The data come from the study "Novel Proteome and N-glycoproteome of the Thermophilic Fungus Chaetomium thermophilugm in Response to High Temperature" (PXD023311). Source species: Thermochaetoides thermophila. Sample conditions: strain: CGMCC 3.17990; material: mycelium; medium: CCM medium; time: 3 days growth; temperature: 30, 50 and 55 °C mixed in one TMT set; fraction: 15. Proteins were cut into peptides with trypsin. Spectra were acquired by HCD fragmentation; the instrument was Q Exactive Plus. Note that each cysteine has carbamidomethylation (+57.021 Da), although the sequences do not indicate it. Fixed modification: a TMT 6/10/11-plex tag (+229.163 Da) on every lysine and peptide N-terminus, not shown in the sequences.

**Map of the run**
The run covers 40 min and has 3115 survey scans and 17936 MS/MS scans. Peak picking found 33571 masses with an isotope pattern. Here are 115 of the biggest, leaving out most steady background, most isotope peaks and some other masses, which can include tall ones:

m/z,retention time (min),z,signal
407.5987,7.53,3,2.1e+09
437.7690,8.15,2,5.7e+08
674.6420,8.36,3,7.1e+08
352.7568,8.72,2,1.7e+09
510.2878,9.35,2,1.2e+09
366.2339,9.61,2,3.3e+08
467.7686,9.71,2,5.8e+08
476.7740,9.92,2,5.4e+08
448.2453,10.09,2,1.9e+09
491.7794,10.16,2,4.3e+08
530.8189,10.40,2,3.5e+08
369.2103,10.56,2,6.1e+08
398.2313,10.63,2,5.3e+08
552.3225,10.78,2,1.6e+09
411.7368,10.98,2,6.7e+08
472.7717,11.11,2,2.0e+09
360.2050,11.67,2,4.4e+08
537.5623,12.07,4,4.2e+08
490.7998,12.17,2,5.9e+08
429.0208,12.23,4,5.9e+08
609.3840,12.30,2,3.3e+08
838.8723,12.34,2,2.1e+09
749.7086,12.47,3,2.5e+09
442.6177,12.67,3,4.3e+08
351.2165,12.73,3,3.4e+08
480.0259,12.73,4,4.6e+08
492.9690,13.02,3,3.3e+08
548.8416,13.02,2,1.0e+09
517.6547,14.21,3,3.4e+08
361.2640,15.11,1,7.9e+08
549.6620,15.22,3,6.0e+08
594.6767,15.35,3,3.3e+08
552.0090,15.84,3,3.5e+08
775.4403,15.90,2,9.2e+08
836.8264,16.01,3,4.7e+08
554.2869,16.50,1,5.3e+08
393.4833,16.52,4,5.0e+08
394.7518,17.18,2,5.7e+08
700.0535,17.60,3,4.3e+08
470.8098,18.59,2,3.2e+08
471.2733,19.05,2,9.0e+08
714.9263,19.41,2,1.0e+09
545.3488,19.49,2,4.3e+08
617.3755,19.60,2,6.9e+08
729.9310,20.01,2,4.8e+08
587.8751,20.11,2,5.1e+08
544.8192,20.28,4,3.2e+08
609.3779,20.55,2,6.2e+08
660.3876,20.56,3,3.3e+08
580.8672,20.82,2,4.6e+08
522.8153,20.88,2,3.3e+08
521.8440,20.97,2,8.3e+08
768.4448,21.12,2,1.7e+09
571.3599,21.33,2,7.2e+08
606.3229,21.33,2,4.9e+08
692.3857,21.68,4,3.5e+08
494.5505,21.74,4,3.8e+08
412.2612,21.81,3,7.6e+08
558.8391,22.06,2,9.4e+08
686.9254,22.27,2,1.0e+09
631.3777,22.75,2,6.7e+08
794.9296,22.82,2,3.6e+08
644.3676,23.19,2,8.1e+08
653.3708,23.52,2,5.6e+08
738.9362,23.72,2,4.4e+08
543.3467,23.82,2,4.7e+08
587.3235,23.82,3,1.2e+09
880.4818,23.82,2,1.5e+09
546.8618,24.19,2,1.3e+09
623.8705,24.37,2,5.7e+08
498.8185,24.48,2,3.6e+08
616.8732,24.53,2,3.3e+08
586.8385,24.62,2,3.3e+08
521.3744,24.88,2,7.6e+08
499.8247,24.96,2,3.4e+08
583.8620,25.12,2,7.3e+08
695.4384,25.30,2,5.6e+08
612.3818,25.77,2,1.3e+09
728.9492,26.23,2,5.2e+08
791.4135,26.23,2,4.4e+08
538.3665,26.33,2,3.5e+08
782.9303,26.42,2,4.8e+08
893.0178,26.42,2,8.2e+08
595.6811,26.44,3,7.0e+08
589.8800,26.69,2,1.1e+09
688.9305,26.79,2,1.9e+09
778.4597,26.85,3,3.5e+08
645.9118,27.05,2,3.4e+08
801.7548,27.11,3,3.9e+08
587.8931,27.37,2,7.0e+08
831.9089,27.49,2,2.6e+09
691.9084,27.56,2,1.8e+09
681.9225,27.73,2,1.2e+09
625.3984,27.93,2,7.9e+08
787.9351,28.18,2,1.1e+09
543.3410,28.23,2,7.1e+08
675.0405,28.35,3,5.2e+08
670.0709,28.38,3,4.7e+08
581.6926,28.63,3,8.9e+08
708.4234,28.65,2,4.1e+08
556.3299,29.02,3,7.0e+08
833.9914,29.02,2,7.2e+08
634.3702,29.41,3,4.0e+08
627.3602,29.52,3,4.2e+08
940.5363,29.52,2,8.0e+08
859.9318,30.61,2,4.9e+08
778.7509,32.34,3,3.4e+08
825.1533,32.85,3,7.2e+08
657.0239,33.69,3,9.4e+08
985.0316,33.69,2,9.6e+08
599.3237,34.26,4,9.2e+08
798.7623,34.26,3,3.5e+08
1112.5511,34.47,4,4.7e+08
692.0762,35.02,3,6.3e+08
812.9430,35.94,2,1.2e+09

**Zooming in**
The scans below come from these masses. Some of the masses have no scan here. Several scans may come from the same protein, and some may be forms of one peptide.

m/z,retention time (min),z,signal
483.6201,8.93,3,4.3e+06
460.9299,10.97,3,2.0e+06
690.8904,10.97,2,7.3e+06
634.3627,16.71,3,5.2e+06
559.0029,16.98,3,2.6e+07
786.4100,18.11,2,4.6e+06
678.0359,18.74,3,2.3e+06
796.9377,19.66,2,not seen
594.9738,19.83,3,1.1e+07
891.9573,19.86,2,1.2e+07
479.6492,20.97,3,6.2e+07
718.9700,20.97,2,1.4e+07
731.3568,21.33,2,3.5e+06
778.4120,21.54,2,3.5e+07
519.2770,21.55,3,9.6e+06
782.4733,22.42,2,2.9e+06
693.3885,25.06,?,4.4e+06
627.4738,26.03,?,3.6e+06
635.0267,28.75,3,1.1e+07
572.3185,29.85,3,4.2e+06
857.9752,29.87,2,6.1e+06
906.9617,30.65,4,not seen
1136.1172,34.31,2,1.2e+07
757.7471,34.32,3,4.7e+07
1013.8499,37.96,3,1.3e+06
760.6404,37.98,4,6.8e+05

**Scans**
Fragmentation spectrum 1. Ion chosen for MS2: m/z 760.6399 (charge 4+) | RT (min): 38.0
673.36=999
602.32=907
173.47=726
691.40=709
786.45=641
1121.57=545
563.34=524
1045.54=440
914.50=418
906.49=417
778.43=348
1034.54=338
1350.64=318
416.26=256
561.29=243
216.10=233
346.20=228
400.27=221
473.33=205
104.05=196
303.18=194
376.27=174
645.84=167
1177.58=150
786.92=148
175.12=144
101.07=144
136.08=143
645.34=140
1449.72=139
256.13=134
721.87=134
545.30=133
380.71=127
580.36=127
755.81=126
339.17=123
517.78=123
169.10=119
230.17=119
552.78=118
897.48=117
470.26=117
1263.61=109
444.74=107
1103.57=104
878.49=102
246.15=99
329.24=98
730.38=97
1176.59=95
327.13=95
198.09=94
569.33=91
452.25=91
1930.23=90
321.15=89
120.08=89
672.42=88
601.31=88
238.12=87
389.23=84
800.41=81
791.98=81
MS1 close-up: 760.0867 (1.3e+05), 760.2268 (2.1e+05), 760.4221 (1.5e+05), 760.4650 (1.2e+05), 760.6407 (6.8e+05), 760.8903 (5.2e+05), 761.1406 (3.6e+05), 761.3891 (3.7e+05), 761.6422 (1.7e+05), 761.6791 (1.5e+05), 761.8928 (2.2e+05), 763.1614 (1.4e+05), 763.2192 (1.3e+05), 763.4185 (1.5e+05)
Peptide call: VAYQSQQSPASTLVSSMMQLAGEIGAR [high]
Assignments: immonium Q = 101.07 | immonium M = 104.05 | immonium Y = 136.08 | int PA = 169.10 | y1 = 175.12 | int QS-H2O = 198.09 | int QS = 216.10 | whole tag = 230.17 | int SPA-H2O = 238.12 | y2 = 246.15 | int SPA = 256.13 | y3 = 303.18 | b1 = 329.24 | b2 = 400.27 | y4 = 416.26 | int PASTL = 470.26 | y5 = 545.30 | b3 = 563.34 | int PASTLV = 569.33 | y6 = 602.32 | y7 = 673.36 | b4 = 691.40 | b5 = 778.43 | y8 = 786.45 | a6 = 878.49 | y9-NH3 = 897.48 | b6 = 906.49 | y9 = 914.50 | b7 = 1034.54 | y10 = 1045.54 | b8-H2O = 1103.57 | b8 = 1121.57 | y11 = 1176.59 | y12 = 1263.61 | y13 = 1350.64 | y14 = 1449.72

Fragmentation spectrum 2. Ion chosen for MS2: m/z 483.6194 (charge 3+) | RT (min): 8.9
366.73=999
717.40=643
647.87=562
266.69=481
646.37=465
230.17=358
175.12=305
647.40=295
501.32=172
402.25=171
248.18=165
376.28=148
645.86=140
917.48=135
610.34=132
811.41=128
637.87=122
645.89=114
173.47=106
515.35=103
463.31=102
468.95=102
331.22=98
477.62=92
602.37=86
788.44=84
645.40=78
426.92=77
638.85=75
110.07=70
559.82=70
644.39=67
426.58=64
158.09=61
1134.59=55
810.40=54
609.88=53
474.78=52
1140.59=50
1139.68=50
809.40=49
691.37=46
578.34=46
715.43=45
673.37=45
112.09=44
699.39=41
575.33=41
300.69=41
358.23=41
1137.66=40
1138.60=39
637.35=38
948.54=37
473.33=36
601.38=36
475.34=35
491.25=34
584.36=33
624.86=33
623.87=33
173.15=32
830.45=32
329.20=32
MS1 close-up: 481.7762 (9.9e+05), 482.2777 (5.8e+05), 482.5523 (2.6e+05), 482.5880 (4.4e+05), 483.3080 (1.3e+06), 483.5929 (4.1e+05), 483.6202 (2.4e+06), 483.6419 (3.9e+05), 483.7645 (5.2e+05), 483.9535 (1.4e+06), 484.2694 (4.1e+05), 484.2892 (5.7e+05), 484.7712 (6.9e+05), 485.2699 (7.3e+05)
Peptide call: TAVTDAEKR [high]
Assignments: immonium R-NH3 = 112.09 | y1-NH3 = 158.09 | y1 = 175.12 | whole tag = 230.17 | y2 2+ = 266.69 | b1 = 331.22 | y4 2+ = 366.73 | b2 = 402.25 | a3 = 473.33 | parent-H2O 3+ = 477.62 | b3 = 501.32 | y2-NH3 = 515.35 | y8 2+ = 559.82 | b4-H2O = 584.36 | b4 = 602.37 | b8 2+ = 637.87 | y3-NH3 = 644.39 | int DAEK = 673.37 | b5-H2O = 699.39 | y4-NH3 = 715.43 | b5 = 717.40 | b6 = 788.44 | y5-NH3 = 830.45 | b7 = 917.48 | y6 = 948.54

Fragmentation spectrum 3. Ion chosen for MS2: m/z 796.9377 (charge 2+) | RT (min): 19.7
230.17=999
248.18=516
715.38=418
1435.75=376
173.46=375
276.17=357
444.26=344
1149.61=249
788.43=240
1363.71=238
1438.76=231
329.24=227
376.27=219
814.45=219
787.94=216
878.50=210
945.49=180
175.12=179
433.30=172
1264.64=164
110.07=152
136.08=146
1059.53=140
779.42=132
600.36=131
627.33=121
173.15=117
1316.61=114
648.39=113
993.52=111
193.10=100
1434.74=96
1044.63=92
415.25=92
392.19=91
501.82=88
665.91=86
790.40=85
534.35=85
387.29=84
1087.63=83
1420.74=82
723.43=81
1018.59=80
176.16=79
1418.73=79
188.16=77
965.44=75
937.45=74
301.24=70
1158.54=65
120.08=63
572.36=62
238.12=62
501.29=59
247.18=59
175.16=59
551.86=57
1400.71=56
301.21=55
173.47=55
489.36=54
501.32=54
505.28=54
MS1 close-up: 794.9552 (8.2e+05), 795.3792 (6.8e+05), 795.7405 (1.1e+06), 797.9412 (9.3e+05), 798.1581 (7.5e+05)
Peptide call: unassigned

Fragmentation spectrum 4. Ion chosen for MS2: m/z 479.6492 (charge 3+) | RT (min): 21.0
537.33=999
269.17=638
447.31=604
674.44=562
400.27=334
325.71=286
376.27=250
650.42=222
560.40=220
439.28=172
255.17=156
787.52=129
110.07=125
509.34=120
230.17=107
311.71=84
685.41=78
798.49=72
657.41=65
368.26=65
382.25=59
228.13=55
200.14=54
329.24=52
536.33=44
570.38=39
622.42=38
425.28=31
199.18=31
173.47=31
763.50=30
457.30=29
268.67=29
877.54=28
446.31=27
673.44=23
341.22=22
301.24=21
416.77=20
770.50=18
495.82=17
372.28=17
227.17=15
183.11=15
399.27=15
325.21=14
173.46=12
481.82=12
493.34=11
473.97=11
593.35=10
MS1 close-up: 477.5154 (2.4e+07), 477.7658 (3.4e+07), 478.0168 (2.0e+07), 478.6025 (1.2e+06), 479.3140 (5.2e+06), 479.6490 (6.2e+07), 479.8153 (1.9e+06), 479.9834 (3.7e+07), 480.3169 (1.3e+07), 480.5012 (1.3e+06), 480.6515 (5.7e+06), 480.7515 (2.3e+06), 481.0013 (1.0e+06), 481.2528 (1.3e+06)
Peptide call: VAHLINIAK [high]
Assignments: immonium H = 110.07 | int LI-CO = 199.18 | int IN-CO = 200.14 | int LI = 227.17 | int IN = 228.13 | whole tag = 230.17 | b3 2+ = 269.17 | a1 = 301.24 | b4 2+ = 325.71 | b1 = 329.24 | int LIN = 341.22 | a2 = 372.28 | y1 = 376.27 | b5 2+ = 382.25 | b2 = 400.27 | b6 2+ = 439.28 | y2 = 447.31 | parent-NH3 3+ = 473.97 | b7 2+ = 495.82 | a3 = 509.34 | b3 = 537.33 | y3 = 560.40 | a4 = 622.42 | b4 = 650.42 | y4-NH3 = 657.41 | y4 = 674.44 | b5 = 763.50 | y5-NH3 = 770.50 | y5 = 787.52 | b6 = 877.54

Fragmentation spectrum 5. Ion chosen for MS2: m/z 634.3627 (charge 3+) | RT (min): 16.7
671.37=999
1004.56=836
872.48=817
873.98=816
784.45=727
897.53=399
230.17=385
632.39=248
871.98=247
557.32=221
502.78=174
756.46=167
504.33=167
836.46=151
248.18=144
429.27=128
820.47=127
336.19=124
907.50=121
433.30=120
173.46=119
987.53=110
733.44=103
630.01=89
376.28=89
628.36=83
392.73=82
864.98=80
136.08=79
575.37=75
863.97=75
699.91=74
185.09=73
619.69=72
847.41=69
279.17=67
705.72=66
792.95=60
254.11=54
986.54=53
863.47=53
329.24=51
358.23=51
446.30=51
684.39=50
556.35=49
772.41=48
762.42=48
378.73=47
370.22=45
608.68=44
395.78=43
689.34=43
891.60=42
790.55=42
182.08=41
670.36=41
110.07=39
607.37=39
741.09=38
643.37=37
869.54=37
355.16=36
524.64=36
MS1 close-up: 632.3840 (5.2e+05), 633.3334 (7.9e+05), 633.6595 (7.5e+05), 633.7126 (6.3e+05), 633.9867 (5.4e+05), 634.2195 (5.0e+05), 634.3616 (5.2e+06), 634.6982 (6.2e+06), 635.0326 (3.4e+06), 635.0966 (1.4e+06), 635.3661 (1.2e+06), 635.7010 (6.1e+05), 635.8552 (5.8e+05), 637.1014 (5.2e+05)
Peptide call: SGEWTGYTGKK [fairly high]
Assignments: immonium Y = 136.08 | whole tag = 230.17 | y1 = 376.28 | y3 2+ = 395.78 | y4 2+ = 446.30 | y6 2+ = 556.35 | parent-H2O 3+ = 628.36 | b4 = 689.34 | y8 2+ = 699.91 | y3 = 790.55 | y10 2+ = 792.95 | b6 = 847.41 | y4 = 891.60

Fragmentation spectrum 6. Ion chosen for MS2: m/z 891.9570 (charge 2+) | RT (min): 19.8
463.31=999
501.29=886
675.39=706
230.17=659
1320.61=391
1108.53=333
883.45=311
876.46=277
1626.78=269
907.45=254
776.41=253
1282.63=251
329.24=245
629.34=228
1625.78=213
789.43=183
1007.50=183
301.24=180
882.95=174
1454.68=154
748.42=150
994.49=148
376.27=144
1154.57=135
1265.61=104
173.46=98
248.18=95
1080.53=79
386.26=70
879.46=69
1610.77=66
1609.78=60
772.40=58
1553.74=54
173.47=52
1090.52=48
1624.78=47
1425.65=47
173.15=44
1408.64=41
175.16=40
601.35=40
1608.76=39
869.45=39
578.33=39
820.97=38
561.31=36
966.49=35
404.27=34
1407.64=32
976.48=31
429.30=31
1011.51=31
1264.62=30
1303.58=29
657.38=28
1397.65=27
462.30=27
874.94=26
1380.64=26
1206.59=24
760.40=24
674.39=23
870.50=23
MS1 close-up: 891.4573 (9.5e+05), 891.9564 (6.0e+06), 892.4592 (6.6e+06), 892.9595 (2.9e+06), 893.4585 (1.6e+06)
Peptide call: VGDQFMSNPDSK [high]
Assignments: whole tag = 230.17 | a1 = 301.24 | b1 = 329.24 | y1 = 376.27 | b2 = 386.26 | y2 = 463.31 | b3 = 501.29 | y3-NH3 = 561.31 | y3 = 578.33 | a4 = 601.35 | b4 = 629.34 | y4-H2O = 657.38 | y4 = 675.39 | a5 = 748.42 | y5-NH3 = 772.40 | b5 = 776.41 | y5 = 789.43 | y6 = 876.46 | a6 = 879.46 | parent-H2O 2+ = 882.95 | parent-NH3 2+ = 883.45 | b6 = 907.45 | a7 = 966.49 | b7-H2O = 976.48 | b7 = 994.49 | y7 = 1007.50 | a8 = 1080.53 | b8-H2O = 1090.52 | b8 = 1108.53 | y8 = 1154.57 | y9-H2O = 1264.62 | y9-NH3 = 1265.61 | y9 = 1282.63 | b10-NH3 = 1303.58 | b10 = 1320.61 | y10-NH3 = 1380.64 | y10 = 1397.65 | b11 = 1407.64 | b11 isotope = 1408.64 | y11 = 1454.68

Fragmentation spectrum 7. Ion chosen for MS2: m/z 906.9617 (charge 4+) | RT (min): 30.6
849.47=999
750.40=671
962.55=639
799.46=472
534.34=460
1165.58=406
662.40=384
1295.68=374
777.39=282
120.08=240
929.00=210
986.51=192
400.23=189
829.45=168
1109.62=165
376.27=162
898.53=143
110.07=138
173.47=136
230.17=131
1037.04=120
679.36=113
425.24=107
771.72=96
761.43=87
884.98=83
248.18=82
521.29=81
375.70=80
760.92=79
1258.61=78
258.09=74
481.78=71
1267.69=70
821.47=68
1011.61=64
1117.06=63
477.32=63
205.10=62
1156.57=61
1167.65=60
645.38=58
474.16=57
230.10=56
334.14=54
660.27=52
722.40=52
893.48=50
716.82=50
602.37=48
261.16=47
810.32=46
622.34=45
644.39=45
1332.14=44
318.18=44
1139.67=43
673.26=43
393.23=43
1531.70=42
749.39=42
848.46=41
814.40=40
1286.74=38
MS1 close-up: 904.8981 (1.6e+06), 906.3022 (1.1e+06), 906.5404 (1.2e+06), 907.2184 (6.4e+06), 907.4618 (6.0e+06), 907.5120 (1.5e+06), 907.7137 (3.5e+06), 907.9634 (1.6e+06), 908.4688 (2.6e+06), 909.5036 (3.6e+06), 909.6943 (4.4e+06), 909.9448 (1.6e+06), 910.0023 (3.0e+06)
Peptide call: YQTGAVLFGEPCTN[Deamidated]AQHSFFQLVHQGTK [high]
Assignments: immonium H = 110.07 | immonium F = 120.08 | int FG = 205.10 | int PC-CO = 230.10 | whole tag = 230.17 | int PC = 258.09 | int LF = 261.16 | int LFG = 318.18 | int FGE = 334.14 | y1 = 376.27 | b1 = 393.23 | y5 2+ = 400.23 | int PCTN[Deamidated] = 474.16 | y2 = 477.32 | b2 = 521.29 | y3 = 534.34 | b3 = 622.34 | y4-H2O = 644.39 | y4-NH3 = 645.38 | y4 = 662.40 | int PCTN[Deamidated]AQ = 673.26 | b4 = 679.36 | a5 = 722.40 | b5 = 750.40 | y11 2+ = 760.92 | y11 2+ isotope = 761.43 | y18 3+ = 777.39 | y5 = 799.46 | a6 = 821.47 | y12 2+ = 829.45 | b6 = 849.47 | y13-NH3 2+ = 884.98 | y13 2+ = 893.48 | y6 = 898.53 | y14 2+ = 929.00 | b7 = 962.55 | y15 2+ = 986.51 | y7 = 1011.61 | y16 2+ = 1037.04 | b8 = 1109.62 | y17 2+ = 1117.06 | y8 = 1139.67 | y18-H2O 2+ = 1156.57 | y18 2+ = 1165.58 | y20 2+ = 1258.61 | a10 = 1267.69 | y9 = 1286.74 | b10 = 1295.68 | y21 2+ = 1332.14

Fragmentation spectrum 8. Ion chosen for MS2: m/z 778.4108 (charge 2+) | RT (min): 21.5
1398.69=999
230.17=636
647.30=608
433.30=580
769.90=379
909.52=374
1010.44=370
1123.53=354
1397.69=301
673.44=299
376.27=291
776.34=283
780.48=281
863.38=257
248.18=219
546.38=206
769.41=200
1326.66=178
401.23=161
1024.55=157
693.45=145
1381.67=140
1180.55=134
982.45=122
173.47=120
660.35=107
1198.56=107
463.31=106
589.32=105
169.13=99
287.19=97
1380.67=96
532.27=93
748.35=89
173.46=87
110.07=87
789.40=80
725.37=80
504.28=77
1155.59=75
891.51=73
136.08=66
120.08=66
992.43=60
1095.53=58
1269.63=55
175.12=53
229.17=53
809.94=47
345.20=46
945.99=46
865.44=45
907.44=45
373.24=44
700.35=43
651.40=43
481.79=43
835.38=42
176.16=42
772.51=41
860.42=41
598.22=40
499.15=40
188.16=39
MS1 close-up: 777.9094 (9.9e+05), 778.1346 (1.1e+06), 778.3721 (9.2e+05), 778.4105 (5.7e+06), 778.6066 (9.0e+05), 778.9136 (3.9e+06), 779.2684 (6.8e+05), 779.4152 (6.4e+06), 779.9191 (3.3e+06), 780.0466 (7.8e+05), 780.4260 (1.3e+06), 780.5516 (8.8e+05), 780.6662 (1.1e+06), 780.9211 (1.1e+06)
Peptide call: GNMDESFIGK [high]
Assignments: immonium F = 120.08 | whole tag = 230.17 | b1 = 287.19 | a2 = 373.24 | y1 = 376.27 | b2 = 401.23 | y2 = 433.30 | a3 = 504.28 | b3 = 532.27 | y3 = 546.38 | b4 = 647.30 | y4 = 693.45 | a5 = 748.35 | parent-H2O 2+ = 769.41 | parent-NH3 2+ = 769.90 | b5 = 776.34 | y5 = 780.48 | a6 = 835.38 | b6 = 863.38 | y6-H2O = 891.51 | y6 = 909.52 | a7 = 982.45 | b7-H2O = 992.43 | b7 = 1010.44 | y7 = 1024.55 | a8 = 1095.53 | b8 = 1123.53 | y8 = 1155.59 | b9 = 1180.55 | y9 = 1269.63

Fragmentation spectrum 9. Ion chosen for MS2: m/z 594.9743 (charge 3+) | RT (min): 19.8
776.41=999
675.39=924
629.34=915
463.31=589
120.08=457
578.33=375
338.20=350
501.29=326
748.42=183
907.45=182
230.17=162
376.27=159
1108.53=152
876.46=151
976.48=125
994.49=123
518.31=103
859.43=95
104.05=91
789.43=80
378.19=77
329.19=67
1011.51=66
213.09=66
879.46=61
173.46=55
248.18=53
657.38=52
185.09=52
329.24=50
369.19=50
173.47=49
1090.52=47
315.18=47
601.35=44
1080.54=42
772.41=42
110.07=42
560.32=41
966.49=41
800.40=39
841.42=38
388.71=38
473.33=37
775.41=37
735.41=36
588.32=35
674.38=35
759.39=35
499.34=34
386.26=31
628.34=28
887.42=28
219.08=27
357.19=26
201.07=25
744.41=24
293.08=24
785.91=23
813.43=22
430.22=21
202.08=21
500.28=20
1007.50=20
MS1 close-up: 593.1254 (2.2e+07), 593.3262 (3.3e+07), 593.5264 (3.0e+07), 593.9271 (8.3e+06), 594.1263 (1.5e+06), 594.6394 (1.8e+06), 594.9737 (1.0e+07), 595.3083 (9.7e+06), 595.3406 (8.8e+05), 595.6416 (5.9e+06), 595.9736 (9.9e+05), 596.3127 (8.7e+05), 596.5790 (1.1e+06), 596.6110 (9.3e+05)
Same neutral mass as scan 6, at another charge and at about the same time. Recurring here: that scan's b8, y1, y2, y3, y4, y5, y6 and y7.
Peptide call: VGDQFMSNPDSK [high]
Assignments: immonium M = 104.05 | immonium F = 120.08 | int PD-CO = 185.09 | int MS-H2O = 201.07 | int SN = 202.08 | int PD = 213.09 | int MS = 219.08 | whole tag = 230.17 | y4-H2O 2+ = 329.19 | b1 = 329.24 | y4 2+ = 338.20 | y1 = 376.27 | b2 = 386.26 | y6-NH3 2+ = 430.22 | y2 = 463.31 | b3 = 501.29 | y3-H2O = 560.32 | y3 = 578.33 | a4 = 601.35 | b4 = 629.34 | y4-H2O = 657.38 | y4 = 675.39 | a5 = 748.42 | b5-NH3 = 759.39 | y5-NH3 = 772.41 | b5 = 776.41 | y5 = 789.43 | y6-NH3 = 859.43 | y6 = 876.46 | a6 = 879.46 | b6 = 907.45 | a7 = 966.49 | b7-H2O = 976.48 | b7 = 994.49 | y7 = 1007.50 | a8 = 1080.54 | b8-H2O = 1090.52 | b8 = 1108.53

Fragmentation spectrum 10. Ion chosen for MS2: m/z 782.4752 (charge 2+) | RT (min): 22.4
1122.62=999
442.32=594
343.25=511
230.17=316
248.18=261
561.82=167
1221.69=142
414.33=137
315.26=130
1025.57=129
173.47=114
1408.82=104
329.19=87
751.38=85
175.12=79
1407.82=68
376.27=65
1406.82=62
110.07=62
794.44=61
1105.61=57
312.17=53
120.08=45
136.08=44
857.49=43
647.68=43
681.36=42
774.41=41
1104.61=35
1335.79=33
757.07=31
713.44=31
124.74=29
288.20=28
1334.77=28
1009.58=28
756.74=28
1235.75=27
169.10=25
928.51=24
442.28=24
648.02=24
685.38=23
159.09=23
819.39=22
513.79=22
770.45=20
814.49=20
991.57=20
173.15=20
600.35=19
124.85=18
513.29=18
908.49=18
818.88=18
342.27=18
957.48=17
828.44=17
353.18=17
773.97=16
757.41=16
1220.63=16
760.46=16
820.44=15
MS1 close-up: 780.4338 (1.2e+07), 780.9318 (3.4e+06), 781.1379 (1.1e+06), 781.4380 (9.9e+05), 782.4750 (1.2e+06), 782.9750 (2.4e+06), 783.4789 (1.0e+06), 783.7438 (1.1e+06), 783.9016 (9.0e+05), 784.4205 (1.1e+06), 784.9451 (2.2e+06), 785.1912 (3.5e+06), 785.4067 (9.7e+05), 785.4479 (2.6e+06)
Peptide call: LVPPASGGTIIPGR [high]
Assignments: int PA = 169.10 | y1 = 175.12 | whole tag = 230.17 | y3-NH3 = 312.17 | a1 = 315.26 | y3 = 329.19 | b1 = 343.25 | int PPAS = 353.18 | a2 = 414.33 | y4 = 442.28 | b2 = 442.32 | y11 2+ = 513.29 | y11 2+ isotope = 513.79 | y12 2+ = 561.82 | y8 = 770.45 | y9 = 857.49 | y10 = 928.51 | b9-H2O = 991.57 | b9 = 1009.58 | y11 = 1025.57 | y12-H2O = 1104.61 | y12 = 1122.62 | y13 = 1221.69 | b11 = 1235.75

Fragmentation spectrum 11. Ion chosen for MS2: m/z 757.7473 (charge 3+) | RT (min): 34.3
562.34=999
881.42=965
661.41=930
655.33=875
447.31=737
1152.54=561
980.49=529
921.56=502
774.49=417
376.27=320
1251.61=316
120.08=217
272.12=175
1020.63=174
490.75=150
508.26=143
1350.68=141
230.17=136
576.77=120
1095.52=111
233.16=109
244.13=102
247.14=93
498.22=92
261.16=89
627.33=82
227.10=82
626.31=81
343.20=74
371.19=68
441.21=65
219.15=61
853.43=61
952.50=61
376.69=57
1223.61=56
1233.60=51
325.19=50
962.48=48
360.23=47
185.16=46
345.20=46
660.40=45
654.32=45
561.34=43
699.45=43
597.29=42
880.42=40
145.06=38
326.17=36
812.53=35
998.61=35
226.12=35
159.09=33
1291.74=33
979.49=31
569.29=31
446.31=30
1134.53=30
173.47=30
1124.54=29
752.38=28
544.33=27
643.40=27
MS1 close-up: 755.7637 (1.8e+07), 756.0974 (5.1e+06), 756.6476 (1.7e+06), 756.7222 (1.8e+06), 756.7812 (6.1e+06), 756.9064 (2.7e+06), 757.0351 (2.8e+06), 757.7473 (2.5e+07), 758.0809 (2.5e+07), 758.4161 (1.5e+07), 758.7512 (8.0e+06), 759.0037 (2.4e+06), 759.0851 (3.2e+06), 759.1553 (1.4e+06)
Peptide call: DYFPEVNGVVFLVDAK isolated at M+1 [fairly high]
Assignments: immonium F = 120.08 | int VF-CO = 219.15 | int PE = 227.10 | whole tag = 230.17 | int FL-CO = 233.16 | int VF = 247.14 | int FL = 261.16 | int PEV = 326.17 | b1 = 345.20 | int VFL = 360.23 | y1 = 376.27 | y2 = 447.31 | b2 = 508.26 | y3-H2O = 544.33 | y3 = 562.34 | a3 = 627.33 | y4-H2O = 643.40 | b3 = 655.33 | y4 = 661.41 | b4 = 752.38 | y5 = 774.49 | a5 = 853.43 | b5 = 881.42 | y6 = 921.56 | a6 = 952.50 | b6-H2O = 962.48 | b6 = 980.49 | y7 = 1020.63 | b8-NH3 = 1134.53 | b9-NH3 = 1233.60

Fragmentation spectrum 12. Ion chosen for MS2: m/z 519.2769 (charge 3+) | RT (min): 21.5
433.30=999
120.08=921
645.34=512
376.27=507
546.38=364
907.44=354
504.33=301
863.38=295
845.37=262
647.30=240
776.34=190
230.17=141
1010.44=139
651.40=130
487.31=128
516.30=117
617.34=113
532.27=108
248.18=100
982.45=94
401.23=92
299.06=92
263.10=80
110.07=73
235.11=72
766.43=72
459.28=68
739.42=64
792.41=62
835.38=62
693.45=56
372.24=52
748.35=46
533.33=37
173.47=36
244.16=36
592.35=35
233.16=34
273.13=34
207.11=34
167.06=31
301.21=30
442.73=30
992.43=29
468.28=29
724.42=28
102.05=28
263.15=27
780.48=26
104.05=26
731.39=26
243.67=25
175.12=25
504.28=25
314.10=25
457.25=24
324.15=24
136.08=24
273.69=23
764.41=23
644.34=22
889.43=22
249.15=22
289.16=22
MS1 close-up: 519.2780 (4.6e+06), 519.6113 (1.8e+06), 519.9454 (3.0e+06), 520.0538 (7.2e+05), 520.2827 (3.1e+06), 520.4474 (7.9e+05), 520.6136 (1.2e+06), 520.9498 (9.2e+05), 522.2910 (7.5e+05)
The same neutral mass as scan 8, in a different charge state and at about the same time. The peaks in common include that scan's b5, b6, b7, y1, y2, y3, y4 and y5.
Peptide call: GNMDESFIGK [high]
Assignments: immonium E = 102.05 | immonium M = 104.05 | immonium F = 120.08 | int SF-CO = 207.11 | whole tag = 230.17 | int SF = 235.11 | y3 2+ = 273.69 | y1 = 376.27 | b2 = 401.23 | y2 = 433.30 | a3 = 504.28 | b3 = 532.27 | y3 = 546.38 | b4 = 647.30 | y4 = 693.45 | a5 = 748.35 | b5 = 776.34 | y5 = 780.48 | a6 = 835.38 | b6-H2O = 845.37 | b6 = 863.38 | a7 = 982.45 | b7-H2O = 992.43 | b7 = 1010.44

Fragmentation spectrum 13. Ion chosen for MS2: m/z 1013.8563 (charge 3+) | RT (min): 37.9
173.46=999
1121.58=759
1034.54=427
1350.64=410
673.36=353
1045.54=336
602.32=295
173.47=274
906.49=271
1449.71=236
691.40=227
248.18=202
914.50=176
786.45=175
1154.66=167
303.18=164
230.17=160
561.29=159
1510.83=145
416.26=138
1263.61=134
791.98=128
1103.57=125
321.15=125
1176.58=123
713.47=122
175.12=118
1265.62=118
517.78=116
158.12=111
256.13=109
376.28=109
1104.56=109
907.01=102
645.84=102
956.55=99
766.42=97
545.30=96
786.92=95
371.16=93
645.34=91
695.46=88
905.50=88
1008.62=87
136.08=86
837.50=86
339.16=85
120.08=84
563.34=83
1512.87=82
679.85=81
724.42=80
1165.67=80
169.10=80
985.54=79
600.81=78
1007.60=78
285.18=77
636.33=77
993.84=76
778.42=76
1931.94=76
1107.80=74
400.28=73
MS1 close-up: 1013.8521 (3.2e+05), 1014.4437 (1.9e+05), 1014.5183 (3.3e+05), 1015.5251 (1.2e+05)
The same neutral mass as scan 1, in a different charge state and at about the same time. Recurring here: that scan's y7, y8, y9, y10, y11, y12, y13 and y14.
Peptide call: VAYQSQQSPASTLVSSMMQLAGEIGAR [high]
Assignments: immonium Y = 136.08 | int PA = 169.10 | y1 = 175.12 | whole tag = 230.17 | int SPA = 256.13 | y3 = 303.18 | b2 = 400.28 | y4 = 416.26 | y5 = 545.30 | b3 = 563.34 | y6 = 602.32 | y7 = 673.36 | b4 = 691.40 | b5 = 778.42 | y8 = 786.45 | b6 = 906.49 | y9 = 914.50 | b7 = 1034.54 | y10 = 1045.54 | b8-H2O = 1103.57 | b8-NH3 = 1104.56 | b8 = 1121.58 | y11 = 1176.58 | y12 = 1263.61 | y13 = 1350.64 | y14 = 1449.71

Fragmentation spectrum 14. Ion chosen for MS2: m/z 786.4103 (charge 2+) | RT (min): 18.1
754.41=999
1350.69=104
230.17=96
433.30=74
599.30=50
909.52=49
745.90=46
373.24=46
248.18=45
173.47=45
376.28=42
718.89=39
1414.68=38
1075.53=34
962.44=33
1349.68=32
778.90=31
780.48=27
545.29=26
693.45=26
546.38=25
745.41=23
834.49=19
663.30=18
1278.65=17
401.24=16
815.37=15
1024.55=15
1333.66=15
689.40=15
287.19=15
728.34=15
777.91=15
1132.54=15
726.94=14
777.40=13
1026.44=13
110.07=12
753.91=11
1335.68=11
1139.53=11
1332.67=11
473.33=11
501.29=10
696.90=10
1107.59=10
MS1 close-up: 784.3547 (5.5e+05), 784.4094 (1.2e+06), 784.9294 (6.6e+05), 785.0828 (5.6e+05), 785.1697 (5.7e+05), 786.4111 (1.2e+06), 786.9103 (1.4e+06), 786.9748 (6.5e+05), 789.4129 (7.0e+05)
Compared with scan 12, this peptide measures about 16.00 Da heavier. Shared peaks include scan 12's b2, y1, y2, y3, y4 and y5. Moved by the same mass: that scan's b4 to 663.30, b7 to 1026.44.
Peptide call: GNM[Oxidation]DESFIGK [high]
Assignments: whole tag = 230.17 | b1 = 287.19 | a2 = 373.24 | y1 = 376.28 | b2 = 401.24 | y2 = 433.30 | y3 = 546.38 | b4-CH4SO = 599.30 | b4 = 663.30 | y4 = 693.45 | b5-CH4SO = 728.34 | parent-CH4SO 2+ = 754.41 | parent-H2O 2+ = 777.40 | parent-H2O 2+ isotope = 777.91 | y5 = 780.48 | b6-CH4SO = 815.37 | y6 = 909.52 | b7-CH4SO = 962.44 | y7 = 1024.55 | b7 = 1026.44 | b8-CH4SO = 1075.53 | y8-CH4SO = 1107.59 | b9-CH4SO = 1132.54 | b8 = 1139.53

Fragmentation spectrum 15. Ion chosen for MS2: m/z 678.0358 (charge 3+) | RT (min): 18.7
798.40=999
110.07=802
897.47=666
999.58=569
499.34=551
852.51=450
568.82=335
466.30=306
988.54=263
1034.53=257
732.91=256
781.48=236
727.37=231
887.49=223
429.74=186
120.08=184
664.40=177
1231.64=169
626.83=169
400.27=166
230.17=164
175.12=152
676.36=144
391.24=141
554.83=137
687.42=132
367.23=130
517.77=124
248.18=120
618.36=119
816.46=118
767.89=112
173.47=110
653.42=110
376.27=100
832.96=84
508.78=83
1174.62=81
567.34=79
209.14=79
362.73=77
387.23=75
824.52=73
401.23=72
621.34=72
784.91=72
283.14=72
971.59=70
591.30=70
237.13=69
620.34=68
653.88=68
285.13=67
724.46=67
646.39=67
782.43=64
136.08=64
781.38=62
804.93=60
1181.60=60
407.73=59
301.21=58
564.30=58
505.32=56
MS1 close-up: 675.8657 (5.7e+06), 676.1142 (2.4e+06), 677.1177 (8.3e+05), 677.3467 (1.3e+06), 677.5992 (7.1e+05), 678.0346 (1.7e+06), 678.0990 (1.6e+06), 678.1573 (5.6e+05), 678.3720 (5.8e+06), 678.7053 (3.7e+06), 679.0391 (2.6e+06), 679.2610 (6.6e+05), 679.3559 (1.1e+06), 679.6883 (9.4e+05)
Peptide call: HVPTHGWTAESLALGAR [high]
Assignments: immonium H = 110.07 | y1 = 175.12 | whole tag = 230.17 | b1 = 367.23 | b5 2+ = 401.23 | b6 2+ = 429.74 | b2 = 466.30 | b8-H2O 2+ = 564.30 | b4-H2O = 646.39 | b4 = 664.40 | y7 = 687.42 | y8 = 816.46 | y9 = 887.49 | y10 = 988.54 | y11 = 1174.62 | y12 = 1231.64

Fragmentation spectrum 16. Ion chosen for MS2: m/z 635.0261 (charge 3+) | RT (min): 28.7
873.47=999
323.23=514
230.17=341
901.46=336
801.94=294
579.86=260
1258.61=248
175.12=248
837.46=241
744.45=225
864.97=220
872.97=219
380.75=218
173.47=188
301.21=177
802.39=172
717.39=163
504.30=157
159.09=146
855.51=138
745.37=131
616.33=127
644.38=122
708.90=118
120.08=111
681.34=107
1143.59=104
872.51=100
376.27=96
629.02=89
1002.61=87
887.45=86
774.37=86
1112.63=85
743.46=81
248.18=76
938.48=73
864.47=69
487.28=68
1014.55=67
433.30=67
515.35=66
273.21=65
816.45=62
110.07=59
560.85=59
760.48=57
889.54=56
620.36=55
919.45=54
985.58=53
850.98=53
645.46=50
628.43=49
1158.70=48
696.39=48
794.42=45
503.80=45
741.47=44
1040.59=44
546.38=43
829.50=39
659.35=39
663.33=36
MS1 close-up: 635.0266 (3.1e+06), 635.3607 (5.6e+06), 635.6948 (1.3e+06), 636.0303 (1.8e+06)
Peptide call: AWEEGVLEDLKR [high]
Assignments: immonium W = 159.09 | y1 = 175.12 | whole tag = 230.17 | a1 = 273.21 | b1 = 301.21 | y3 2+ = 323.23 | y4 2+ = 380.75 | b2 = 487.28 | y2-NH3 = 515.35 | y8 2+ = 579.86 | b3 = 616.33 | y3-NH3 = 628.43 | parent-H2O 3+ = 629.02 | y9 2+ = 644.38 | y3 = 645.46 | y10 2+ = 708.90 | y4-NH3 = 743.46 | b4 = 745.37 | y4 = 760.48 | y11 2+ = 801.94 | b5 = 802.39 | b11 2+ = 864.97 | y5-NH3 = 872.51 | b6 = 901.46 | y6-NH3 = 985.58 | y6 = 1002.61 | b7 = 1014.55 | b8 = 1143.59 | y8 = 1158.70 | b9 = 1258.61
Likely co-fragmented peptide: YGSGSLSGFVSQDVLR/3 at m/z 634.34, with b5 = 681.34 | y6 = 717.39 | b6 = 794.42 | y7 = 816.45 | b8 = 938.48

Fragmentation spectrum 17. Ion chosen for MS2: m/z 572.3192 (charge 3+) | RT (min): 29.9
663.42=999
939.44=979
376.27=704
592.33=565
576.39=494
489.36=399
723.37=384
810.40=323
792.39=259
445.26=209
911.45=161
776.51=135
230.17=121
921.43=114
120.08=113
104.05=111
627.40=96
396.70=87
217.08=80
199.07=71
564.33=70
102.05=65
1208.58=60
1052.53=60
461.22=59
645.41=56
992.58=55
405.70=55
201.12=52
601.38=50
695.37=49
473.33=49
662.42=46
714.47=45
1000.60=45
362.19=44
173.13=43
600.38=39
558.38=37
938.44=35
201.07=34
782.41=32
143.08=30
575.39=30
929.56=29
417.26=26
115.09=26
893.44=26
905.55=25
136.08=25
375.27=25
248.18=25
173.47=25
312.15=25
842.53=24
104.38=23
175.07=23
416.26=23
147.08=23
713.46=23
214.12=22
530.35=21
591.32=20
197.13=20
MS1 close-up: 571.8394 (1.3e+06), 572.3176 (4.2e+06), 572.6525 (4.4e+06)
Peptide call: SQFMSEISSLK [high]
Assignments: immonium E = 102.05 | immonium M = 104.05 | immonium F = 120.08 | int SS-CO = 147.08 | int IS-CO = 173.13 | int SS = 175.07 | int SE-H2O = 199.07 | int IS = 201.12 | int SE = 217.08 | whole tag = 230.17 | y1 = 376.27 | a2 = 417.26 | b2 = 445.26 | y2 = 489.36 | y3-H2O = 558.38 | a3 = 564.33 | y3 = 576.39 | b3 = 592.33 | y4-H2O = 645.41 | y4 = 663.42 | a4 = 695.37 | b4 = 723.37 | y5 = 776.51 | a5 = 782.41 | b5-H2O = 792.39 | b5 = 810.40 | y6 = 905.55 | a6 = 911.45 | b6-H2O = 921.43 | b6 = 939.44 | y7 = 992.58 | b7 = 1052.53 | b9-H2O = 1208.58

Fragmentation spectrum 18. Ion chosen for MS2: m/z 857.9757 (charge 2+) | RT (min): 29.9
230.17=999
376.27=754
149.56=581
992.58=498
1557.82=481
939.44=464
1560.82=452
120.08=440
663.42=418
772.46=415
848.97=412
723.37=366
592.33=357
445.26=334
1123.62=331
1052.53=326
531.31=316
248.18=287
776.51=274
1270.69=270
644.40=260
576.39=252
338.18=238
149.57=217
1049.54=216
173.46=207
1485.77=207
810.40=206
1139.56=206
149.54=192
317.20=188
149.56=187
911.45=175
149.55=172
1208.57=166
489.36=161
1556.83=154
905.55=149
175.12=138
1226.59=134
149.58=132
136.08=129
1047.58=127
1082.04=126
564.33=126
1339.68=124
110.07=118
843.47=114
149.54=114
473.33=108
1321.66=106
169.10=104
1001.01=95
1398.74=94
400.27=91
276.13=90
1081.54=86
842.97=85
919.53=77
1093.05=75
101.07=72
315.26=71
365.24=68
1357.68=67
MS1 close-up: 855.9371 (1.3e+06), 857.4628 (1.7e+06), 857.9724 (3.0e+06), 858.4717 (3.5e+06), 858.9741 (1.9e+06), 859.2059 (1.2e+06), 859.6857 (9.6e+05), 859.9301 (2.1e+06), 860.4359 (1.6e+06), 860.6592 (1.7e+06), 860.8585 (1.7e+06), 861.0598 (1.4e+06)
The same neutral mass as scan 17, in a different charge state and at about the same time. The peaks in common include scan 17's b7, y1, y2, y3, y4, y5, y6 and y7.
Peptide call: SQFMSEISSLK [high]
Assignments: immonium Q = 101.07 | immonium F = 120.08 | whole tag = 230.17 | int QF = 276.13 | b1 = 317.20 | y1 = 376.27 | b2 = 445.26 | y2 = 489.36 | a3 = 564.33 | y3 = 576.39 | b3 = 592.33 | y4 = 663.42 | b4 = 723.37 | y5 = 776.51 | b5 = 810.40 | parent-H2O 2+ = 848.97 | y6 = 905.55 | a6 = 911.45 | b6 = 939.44 | y7 = 992.58 | b7 = 1052.53 | y8 = 1123.62 | b8 = 1139.56 | b9-H2O = 1208.57 | b9 = 1226.59 | y9 = 1270.69 | b10-H2O = 1321.66 | b10 = 1339.68 | y10 = 1398.74

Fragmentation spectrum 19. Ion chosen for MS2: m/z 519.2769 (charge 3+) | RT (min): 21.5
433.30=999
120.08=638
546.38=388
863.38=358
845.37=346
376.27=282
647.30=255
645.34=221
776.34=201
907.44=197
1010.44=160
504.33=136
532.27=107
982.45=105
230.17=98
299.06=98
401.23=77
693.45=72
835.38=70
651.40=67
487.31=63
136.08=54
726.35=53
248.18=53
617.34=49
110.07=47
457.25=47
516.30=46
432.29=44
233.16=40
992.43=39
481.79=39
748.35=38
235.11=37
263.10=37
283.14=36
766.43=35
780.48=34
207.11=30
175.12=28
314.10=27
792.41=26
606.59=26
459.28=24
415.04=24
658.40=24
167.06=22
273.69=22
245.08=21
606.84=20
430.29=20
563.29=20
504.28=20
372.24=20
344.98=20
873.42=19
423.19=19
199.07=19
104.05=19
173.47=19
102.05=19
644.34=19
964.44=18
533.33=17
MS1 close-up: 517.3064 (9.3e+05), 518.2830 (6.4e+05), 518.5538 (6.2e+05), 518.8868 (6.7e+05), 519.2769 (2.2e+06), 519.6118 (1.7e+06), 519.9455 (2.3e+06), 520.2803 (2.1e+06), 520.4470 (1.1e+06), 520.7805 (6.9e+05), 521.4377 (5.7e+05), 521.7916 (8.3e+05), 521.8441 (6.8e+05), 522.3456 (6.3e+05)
Same precursor as scan 12 and at about the same time. The peaks in common include scan 12's b6, b7, y1, y2, y3, y3 2+, y4 and y5.
Peptide call: GNMDESFIGK [high]
Assignments: immonium E = 102.05 | immonium M = 104.05 | immonium F = 120.08 | int SF-CO = 207.11 | whole tag = 230.17 | int SF = 235.11 | int DE = 245.08 | y3 2+ = 273.69 | y1 = 376.27 | b2 = 401.23 | y2 = 433.30 | a3 = 504.28 | b3 = 532.27 | y3 = 546.38 | b4 = 647.30 | y4 = 693.45 | a5 = 748.35 | b5 = 776.34 | y5 = 780.48 | a6 = 835.38 | b6-H2O = 845.37 | b6 = 863.38 | a7 = 982.45 | b7-H2O = 992.43 | b7 = 1010.44

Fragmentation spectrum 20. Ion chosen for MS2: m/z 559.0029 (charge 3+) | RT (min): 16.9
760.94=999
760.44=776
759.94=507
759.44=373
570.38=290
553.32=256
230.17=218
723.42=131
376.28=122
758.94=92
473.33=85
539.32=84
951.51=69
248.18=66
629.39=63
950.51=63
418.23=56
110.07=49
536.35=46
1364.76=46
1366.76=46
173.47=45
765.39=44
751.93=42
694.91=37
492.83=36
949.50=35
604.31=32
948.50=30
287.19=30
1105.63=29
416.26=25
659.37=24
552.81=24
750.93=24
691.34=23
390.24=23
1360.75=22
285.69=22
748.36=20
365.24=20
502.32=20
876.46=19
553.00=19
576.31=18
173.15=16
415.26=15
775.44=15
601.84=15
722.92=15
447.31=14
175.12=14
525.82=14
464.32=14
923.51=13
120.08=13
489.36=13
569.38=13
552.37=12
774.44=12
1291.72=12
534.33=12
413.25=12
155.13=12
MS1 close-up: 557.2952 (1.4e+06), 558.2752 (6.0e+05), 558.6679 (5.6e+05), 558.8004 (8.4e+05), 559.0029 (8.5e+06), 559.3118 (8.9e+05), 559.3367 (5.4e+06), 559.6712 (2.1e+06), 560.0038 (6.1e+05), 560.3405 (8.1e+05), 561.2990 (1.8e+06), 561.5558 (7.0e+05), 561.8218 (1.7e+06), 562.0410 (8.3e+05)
Peptide call: GMWSGKPPK [high]
Assignments: whole tag = 230.17 | y3 2+ = 285.69 | b1 = 287.19 | y1 = 376.28 | a2 = 390.24 | b2 = 418.23 | y4 2+ = 464.32 | y2 = 473.33 | y5 2+ = 492.83 | int SGK = 502.32 | y6 2+ = 536.35 | y3-H2O = 552.37 | parent-H2O 3+ = 553.00 | b6 2+ = 553.32 | y3 = 570.38 | a3 = 576.31 | b7 2+ = 601.84 | b3 = 604.31 | y7 2+ = 629.39 | b4 = 691.34 | y8 2+ = 694.91 | b5 = 748.36 | b6 = 1105.63

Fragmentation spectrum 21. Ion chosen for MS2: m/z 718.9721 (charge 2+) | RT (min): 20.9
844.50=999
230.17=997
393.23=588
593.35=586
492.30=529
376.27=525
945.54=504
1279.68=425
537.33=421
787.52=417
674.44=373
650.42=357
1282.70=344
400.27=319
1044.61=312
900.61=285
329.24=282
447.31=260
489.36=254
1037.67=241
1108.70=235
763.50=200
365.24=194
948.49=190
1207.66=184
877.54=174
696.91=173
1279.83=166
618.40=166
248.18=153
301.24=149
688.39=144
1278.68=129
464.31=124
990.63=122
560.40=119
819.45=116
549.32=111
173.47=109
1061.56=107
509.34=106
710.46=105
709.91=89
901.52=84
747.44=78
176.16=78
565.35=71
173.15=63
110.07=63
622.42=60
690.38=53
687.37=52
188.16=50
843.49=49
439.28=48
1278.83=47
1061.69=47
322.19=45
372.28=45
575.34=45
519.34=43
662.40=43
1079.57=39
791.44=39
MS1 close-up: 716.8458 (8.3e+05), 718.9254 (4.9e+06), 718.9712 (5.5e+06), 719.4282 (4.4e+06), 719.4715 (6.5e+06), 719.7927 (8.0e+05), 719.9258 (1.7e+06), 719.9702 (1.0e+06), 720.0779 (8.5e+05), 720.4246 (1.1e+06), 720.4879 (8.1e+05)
The same neutral mass as scan 4, at another charge and at about the same time. Shared peaks include scan 4's b5, b6, b6 2+, y1, y2, y3, y4 and y5.
Peptide call: VAHLINIAK [high]
Assignments: immonium H = 110.07 | whole tag = 230.17 | a1 = 301.24 | int AHL = 322.19 | b1 = 329.24 | a2 = 372.28 | y1 = 376.27 | b2 = 400.27 | b6 2+ = 439.28 | y2 = 447.31 | a3 = 509.34 | y7 2+ = 519.34 | b3 = 537.33 | y3 = 560.40 | a4 = 622.42 | b4 = 650.42 | y4 = 674.44 | parent-NH3 2+ = 710.46 | b5 = 763.50 | y5 = 787.52 | b6 = 877.54 | y6 = 900.61 | b7 = 990.63 | y7 = 1037.67 | y8 = 1108.70
Likely co-fragmented peptide: YVTPEELK/2 at m/z 718.92, with y2 = 489.36 | b2 = 492.30 | b3 = 593.35 | y3 = 618.40 | y4 = 747.44 | b5 = 819.45 | y5 = 844.50 | y6 = 945.54 | b6 = 948.49 | y7 = 1044.61

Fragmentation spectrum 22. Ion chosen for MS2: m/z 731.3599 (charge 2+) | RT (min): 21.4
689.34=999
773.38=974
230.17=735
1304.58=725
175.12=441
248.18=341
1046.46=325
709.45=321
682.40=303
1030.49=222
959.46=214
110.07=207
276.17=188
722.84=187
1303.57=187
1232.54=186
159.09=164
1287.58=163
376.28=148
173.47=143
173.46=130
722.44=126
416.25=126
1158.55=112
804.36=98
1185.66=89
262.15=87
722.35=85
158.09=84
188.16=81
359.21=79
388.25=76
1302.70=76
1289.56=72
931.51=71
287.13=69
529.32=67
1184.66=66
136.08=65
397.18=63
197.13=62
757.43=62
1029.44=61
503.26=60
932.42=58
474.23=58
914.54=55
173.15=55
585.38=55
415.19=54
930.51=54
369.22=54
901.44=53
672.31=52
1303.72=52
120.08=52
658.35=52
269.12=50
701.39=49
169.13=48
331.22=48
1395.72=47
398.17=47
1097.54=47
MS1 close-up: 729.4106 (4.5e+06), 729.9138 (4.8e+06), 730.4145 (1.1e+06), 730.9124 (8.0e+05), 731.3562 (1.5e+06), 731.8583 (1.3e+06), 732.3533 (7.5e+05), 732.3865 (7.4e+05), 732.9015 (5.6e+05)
Peptide call: WNQDWAQER [high]
Assignments: y1-NH3 = 158.09 | immonium W = 159.09 | y1 = 175.12 | whole tag = 230.17 | y2-NH3 = 287.13 | a1 = 388.25 | y3-NH3 = 415.19 | b1 = 416.25 | y4 = 503.26 | b3 = 658.35 | y5-NH3 = 672.31 | y5 = 689.34 | parent-H2O 2+ = 722.35 | parent-NH3 2+ = 722.84 | b4 = 773.38 | y6 = 804.36 | y7 = 932.42 | b5 = 959.46 | y8-NH3 = 1029.44 | b6 = 1030.49 | y8 = 1046.46 | b7 = 1158.55

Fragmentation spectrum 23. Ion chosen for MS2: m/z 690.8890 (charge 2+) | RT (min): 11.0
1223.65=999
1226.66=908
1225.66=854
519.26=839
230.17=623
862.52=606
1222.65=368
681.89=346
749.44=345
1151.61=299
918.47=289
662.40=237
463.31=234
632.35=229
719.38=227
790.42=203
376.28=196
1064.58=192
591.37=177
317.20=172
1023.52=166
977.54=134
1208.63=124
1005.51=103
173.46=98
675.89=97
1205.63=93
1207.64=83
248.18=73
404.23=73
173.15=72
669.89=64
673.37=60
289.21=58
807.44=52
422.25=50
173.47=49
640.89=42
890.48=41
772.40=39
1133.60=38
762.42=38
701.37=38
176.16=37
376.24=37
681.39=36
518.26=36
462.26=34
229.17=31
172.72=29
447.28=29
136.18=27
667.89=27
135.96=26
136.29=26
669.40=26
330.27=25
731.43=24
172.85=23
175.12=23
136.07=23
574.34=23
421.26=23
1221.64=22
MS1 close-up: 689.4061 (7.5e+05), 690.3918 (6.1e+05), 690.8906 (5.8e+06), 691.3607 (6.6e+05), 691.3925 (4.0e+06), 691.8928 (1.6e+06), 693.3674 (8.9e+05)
Peptide call: SSDLSAQSK [high]
Assignments: whole tag = 230.17 | a1 = 289.21 | b1 = 317.20 | a2 = 376.24 | y1 = 376.28 | b2 = 404.23 | y2 = 463.31 | b3 = 519.26 | y3-NH3 = 574.34 | y3 = 591.37 | b4 = 632.35 | y4 = 662.40 | parent-H2O 2+ = 681.89 | b5-H2O = 701.37 | b5 = 719.38 | y5-H2O = 731.43 | y5 = 749.44 | a6 = 762.42 | b6-H2O = 772.40 | b6 = 790.42 | y6 = 862.52 | a7 = 890.48 | b7 = 918.47 | y7 = 977.54 | b8 = 1005.51 | y8 = 1064.58

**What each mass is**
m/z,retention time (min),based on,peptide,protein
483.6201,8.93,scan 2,TAVTDAEKR,Uncharacterized protein (G0SDE4)
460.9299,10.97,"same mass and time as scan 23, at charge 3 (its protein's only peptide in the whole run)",SSDLSAQSK,Synaptobrevin homolog YKT6 (G0S6C4) (rests on one peptide)
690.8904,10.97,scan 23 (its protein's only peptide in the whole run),SSDLSAQSK,Synaptobrevin homolog YKT6 (G0S6C4) (rests on one peptide)
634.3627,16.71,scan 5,SGEWTGYTGKK,Glucose-6-phosphate isomerase (G0S6P5)
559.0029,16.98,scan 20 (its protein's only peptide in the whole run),GMWSGKPPK,Probable endonuclease LCL3 (G0S1F7) (rests on one peptide)
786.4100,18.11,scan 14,GNM[Oxidation]DESFIGK,Acetolactate synthase (G0S4K5)
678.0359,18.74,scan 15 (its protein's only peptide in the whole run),HVPTHGWTAESLALGAR,Ubiquinone biosynthesis protein (G0SB15) (rests on one peptide)
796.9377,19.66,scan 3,no label,-
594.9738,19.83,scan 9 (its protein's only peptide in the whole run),VGDQFMSNPDSK,Pyrroloquinoline quinone-dependent pyranose dehydrogenase beta-propeller domain-containing protein (G0SA61) (rests on one peptide)
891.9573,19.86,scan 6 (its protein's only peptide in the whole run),VGDQFMSNPDSK,Pyrroloquinoline quinone-dependent pyranose dehydrogenase beta-propeller domain-containing protein (G0SA61) (rests on one peptide)
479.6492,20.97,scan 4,VAHLINIAK,Acetolactate synthase (G0S4K5)
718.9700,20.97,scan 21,VAHLINIAK,Acetolactate synthase (G0S4K5)
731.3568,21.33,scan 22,WNQDWAQER,Sorting nexin MVP1 (G0SFU7)
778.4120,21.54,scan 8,GNMDESFIGK,Acetolactate synthase (G0S4K5)
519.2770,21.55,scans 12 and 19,GNMDESFIGK,Acetolactate synthase (G0S4K5)
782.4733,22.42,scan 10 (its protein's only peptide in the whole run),LVPPASGGTIIPGR,Protein CFT1 (G0SCW0) (rests on one peptide)
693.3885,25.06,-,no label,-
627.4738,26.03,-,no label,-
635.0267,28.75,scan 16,AWEEGVLEDLKR,Sorting nexin MVP1 (G0SFU7)
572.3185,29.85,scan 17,SQFMSEISSLK,Uncharacterized protein (G0SDE4)
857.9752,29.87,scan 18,SQFMSEISSLK,Uncharacterized protein (G0SDE4)
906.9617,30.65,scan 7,YQTGAVLFGEPCTN[Deamidated]AQHSFFQLVHQGTK,Glucose-6-phosphate isomerase (G0S6P5)
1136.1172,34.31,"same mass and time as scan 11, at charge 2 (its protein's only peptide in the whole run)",DYFPEVNGVVFLVDAK isolated at M+1,Small COPII coat GTPase SAR1 (G0S5B2) (rests on one peptide)
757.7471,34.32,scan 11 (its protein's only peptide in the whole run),DYFPEVNGVVFLVDAK isolated at M+1,Small COPII coat GTPase SAR1 (G0S5B2) (rests on one peptide)
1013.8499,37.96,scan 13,VAYQSQQSPASTLVSSMMQLAGEIGAR,Mitochondrial exoribonuclease II-like protein (G0SEU5)
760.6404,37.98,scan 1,VAYQSQQSPASTLVSSMMQLAGEIGAR,Mitochondrial exoribonuclease II-like protein (G0SEU5)

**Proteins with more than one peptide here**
- Scans 2, 17 and 18: 2 peptides of Uncharacterized protein (CTHT_0051490, G0SDE4, Chaetomium thermophilum). These scans cover residues 359-369 and 384-392 of its 1301 residues.
- Scans 4, 8, 12, 14, 19 and 21: 2 peptides of Acetolactate synthase (CTHT_0031330, G0S4K5, Chaetomium thermophilum). These scans cover residues 86-95 and 297-305 of its 696 residues.
- Scans 5 and 7: 2 peptides of Glucose-6-phosphate isomerase (CTHT_0035120, G0S6P5, Chaetomium thermophilum). These scans cover residues 149-159 and 384-411 of its 562 residues.
- Scans 16 and 22: 2 peptides of Sorting nexin MVP1 (CTHT_0072190, G0SFU7, Chaetomium thermophilum). These scans cover residues 581-592 and 690-698 of its 723 residues.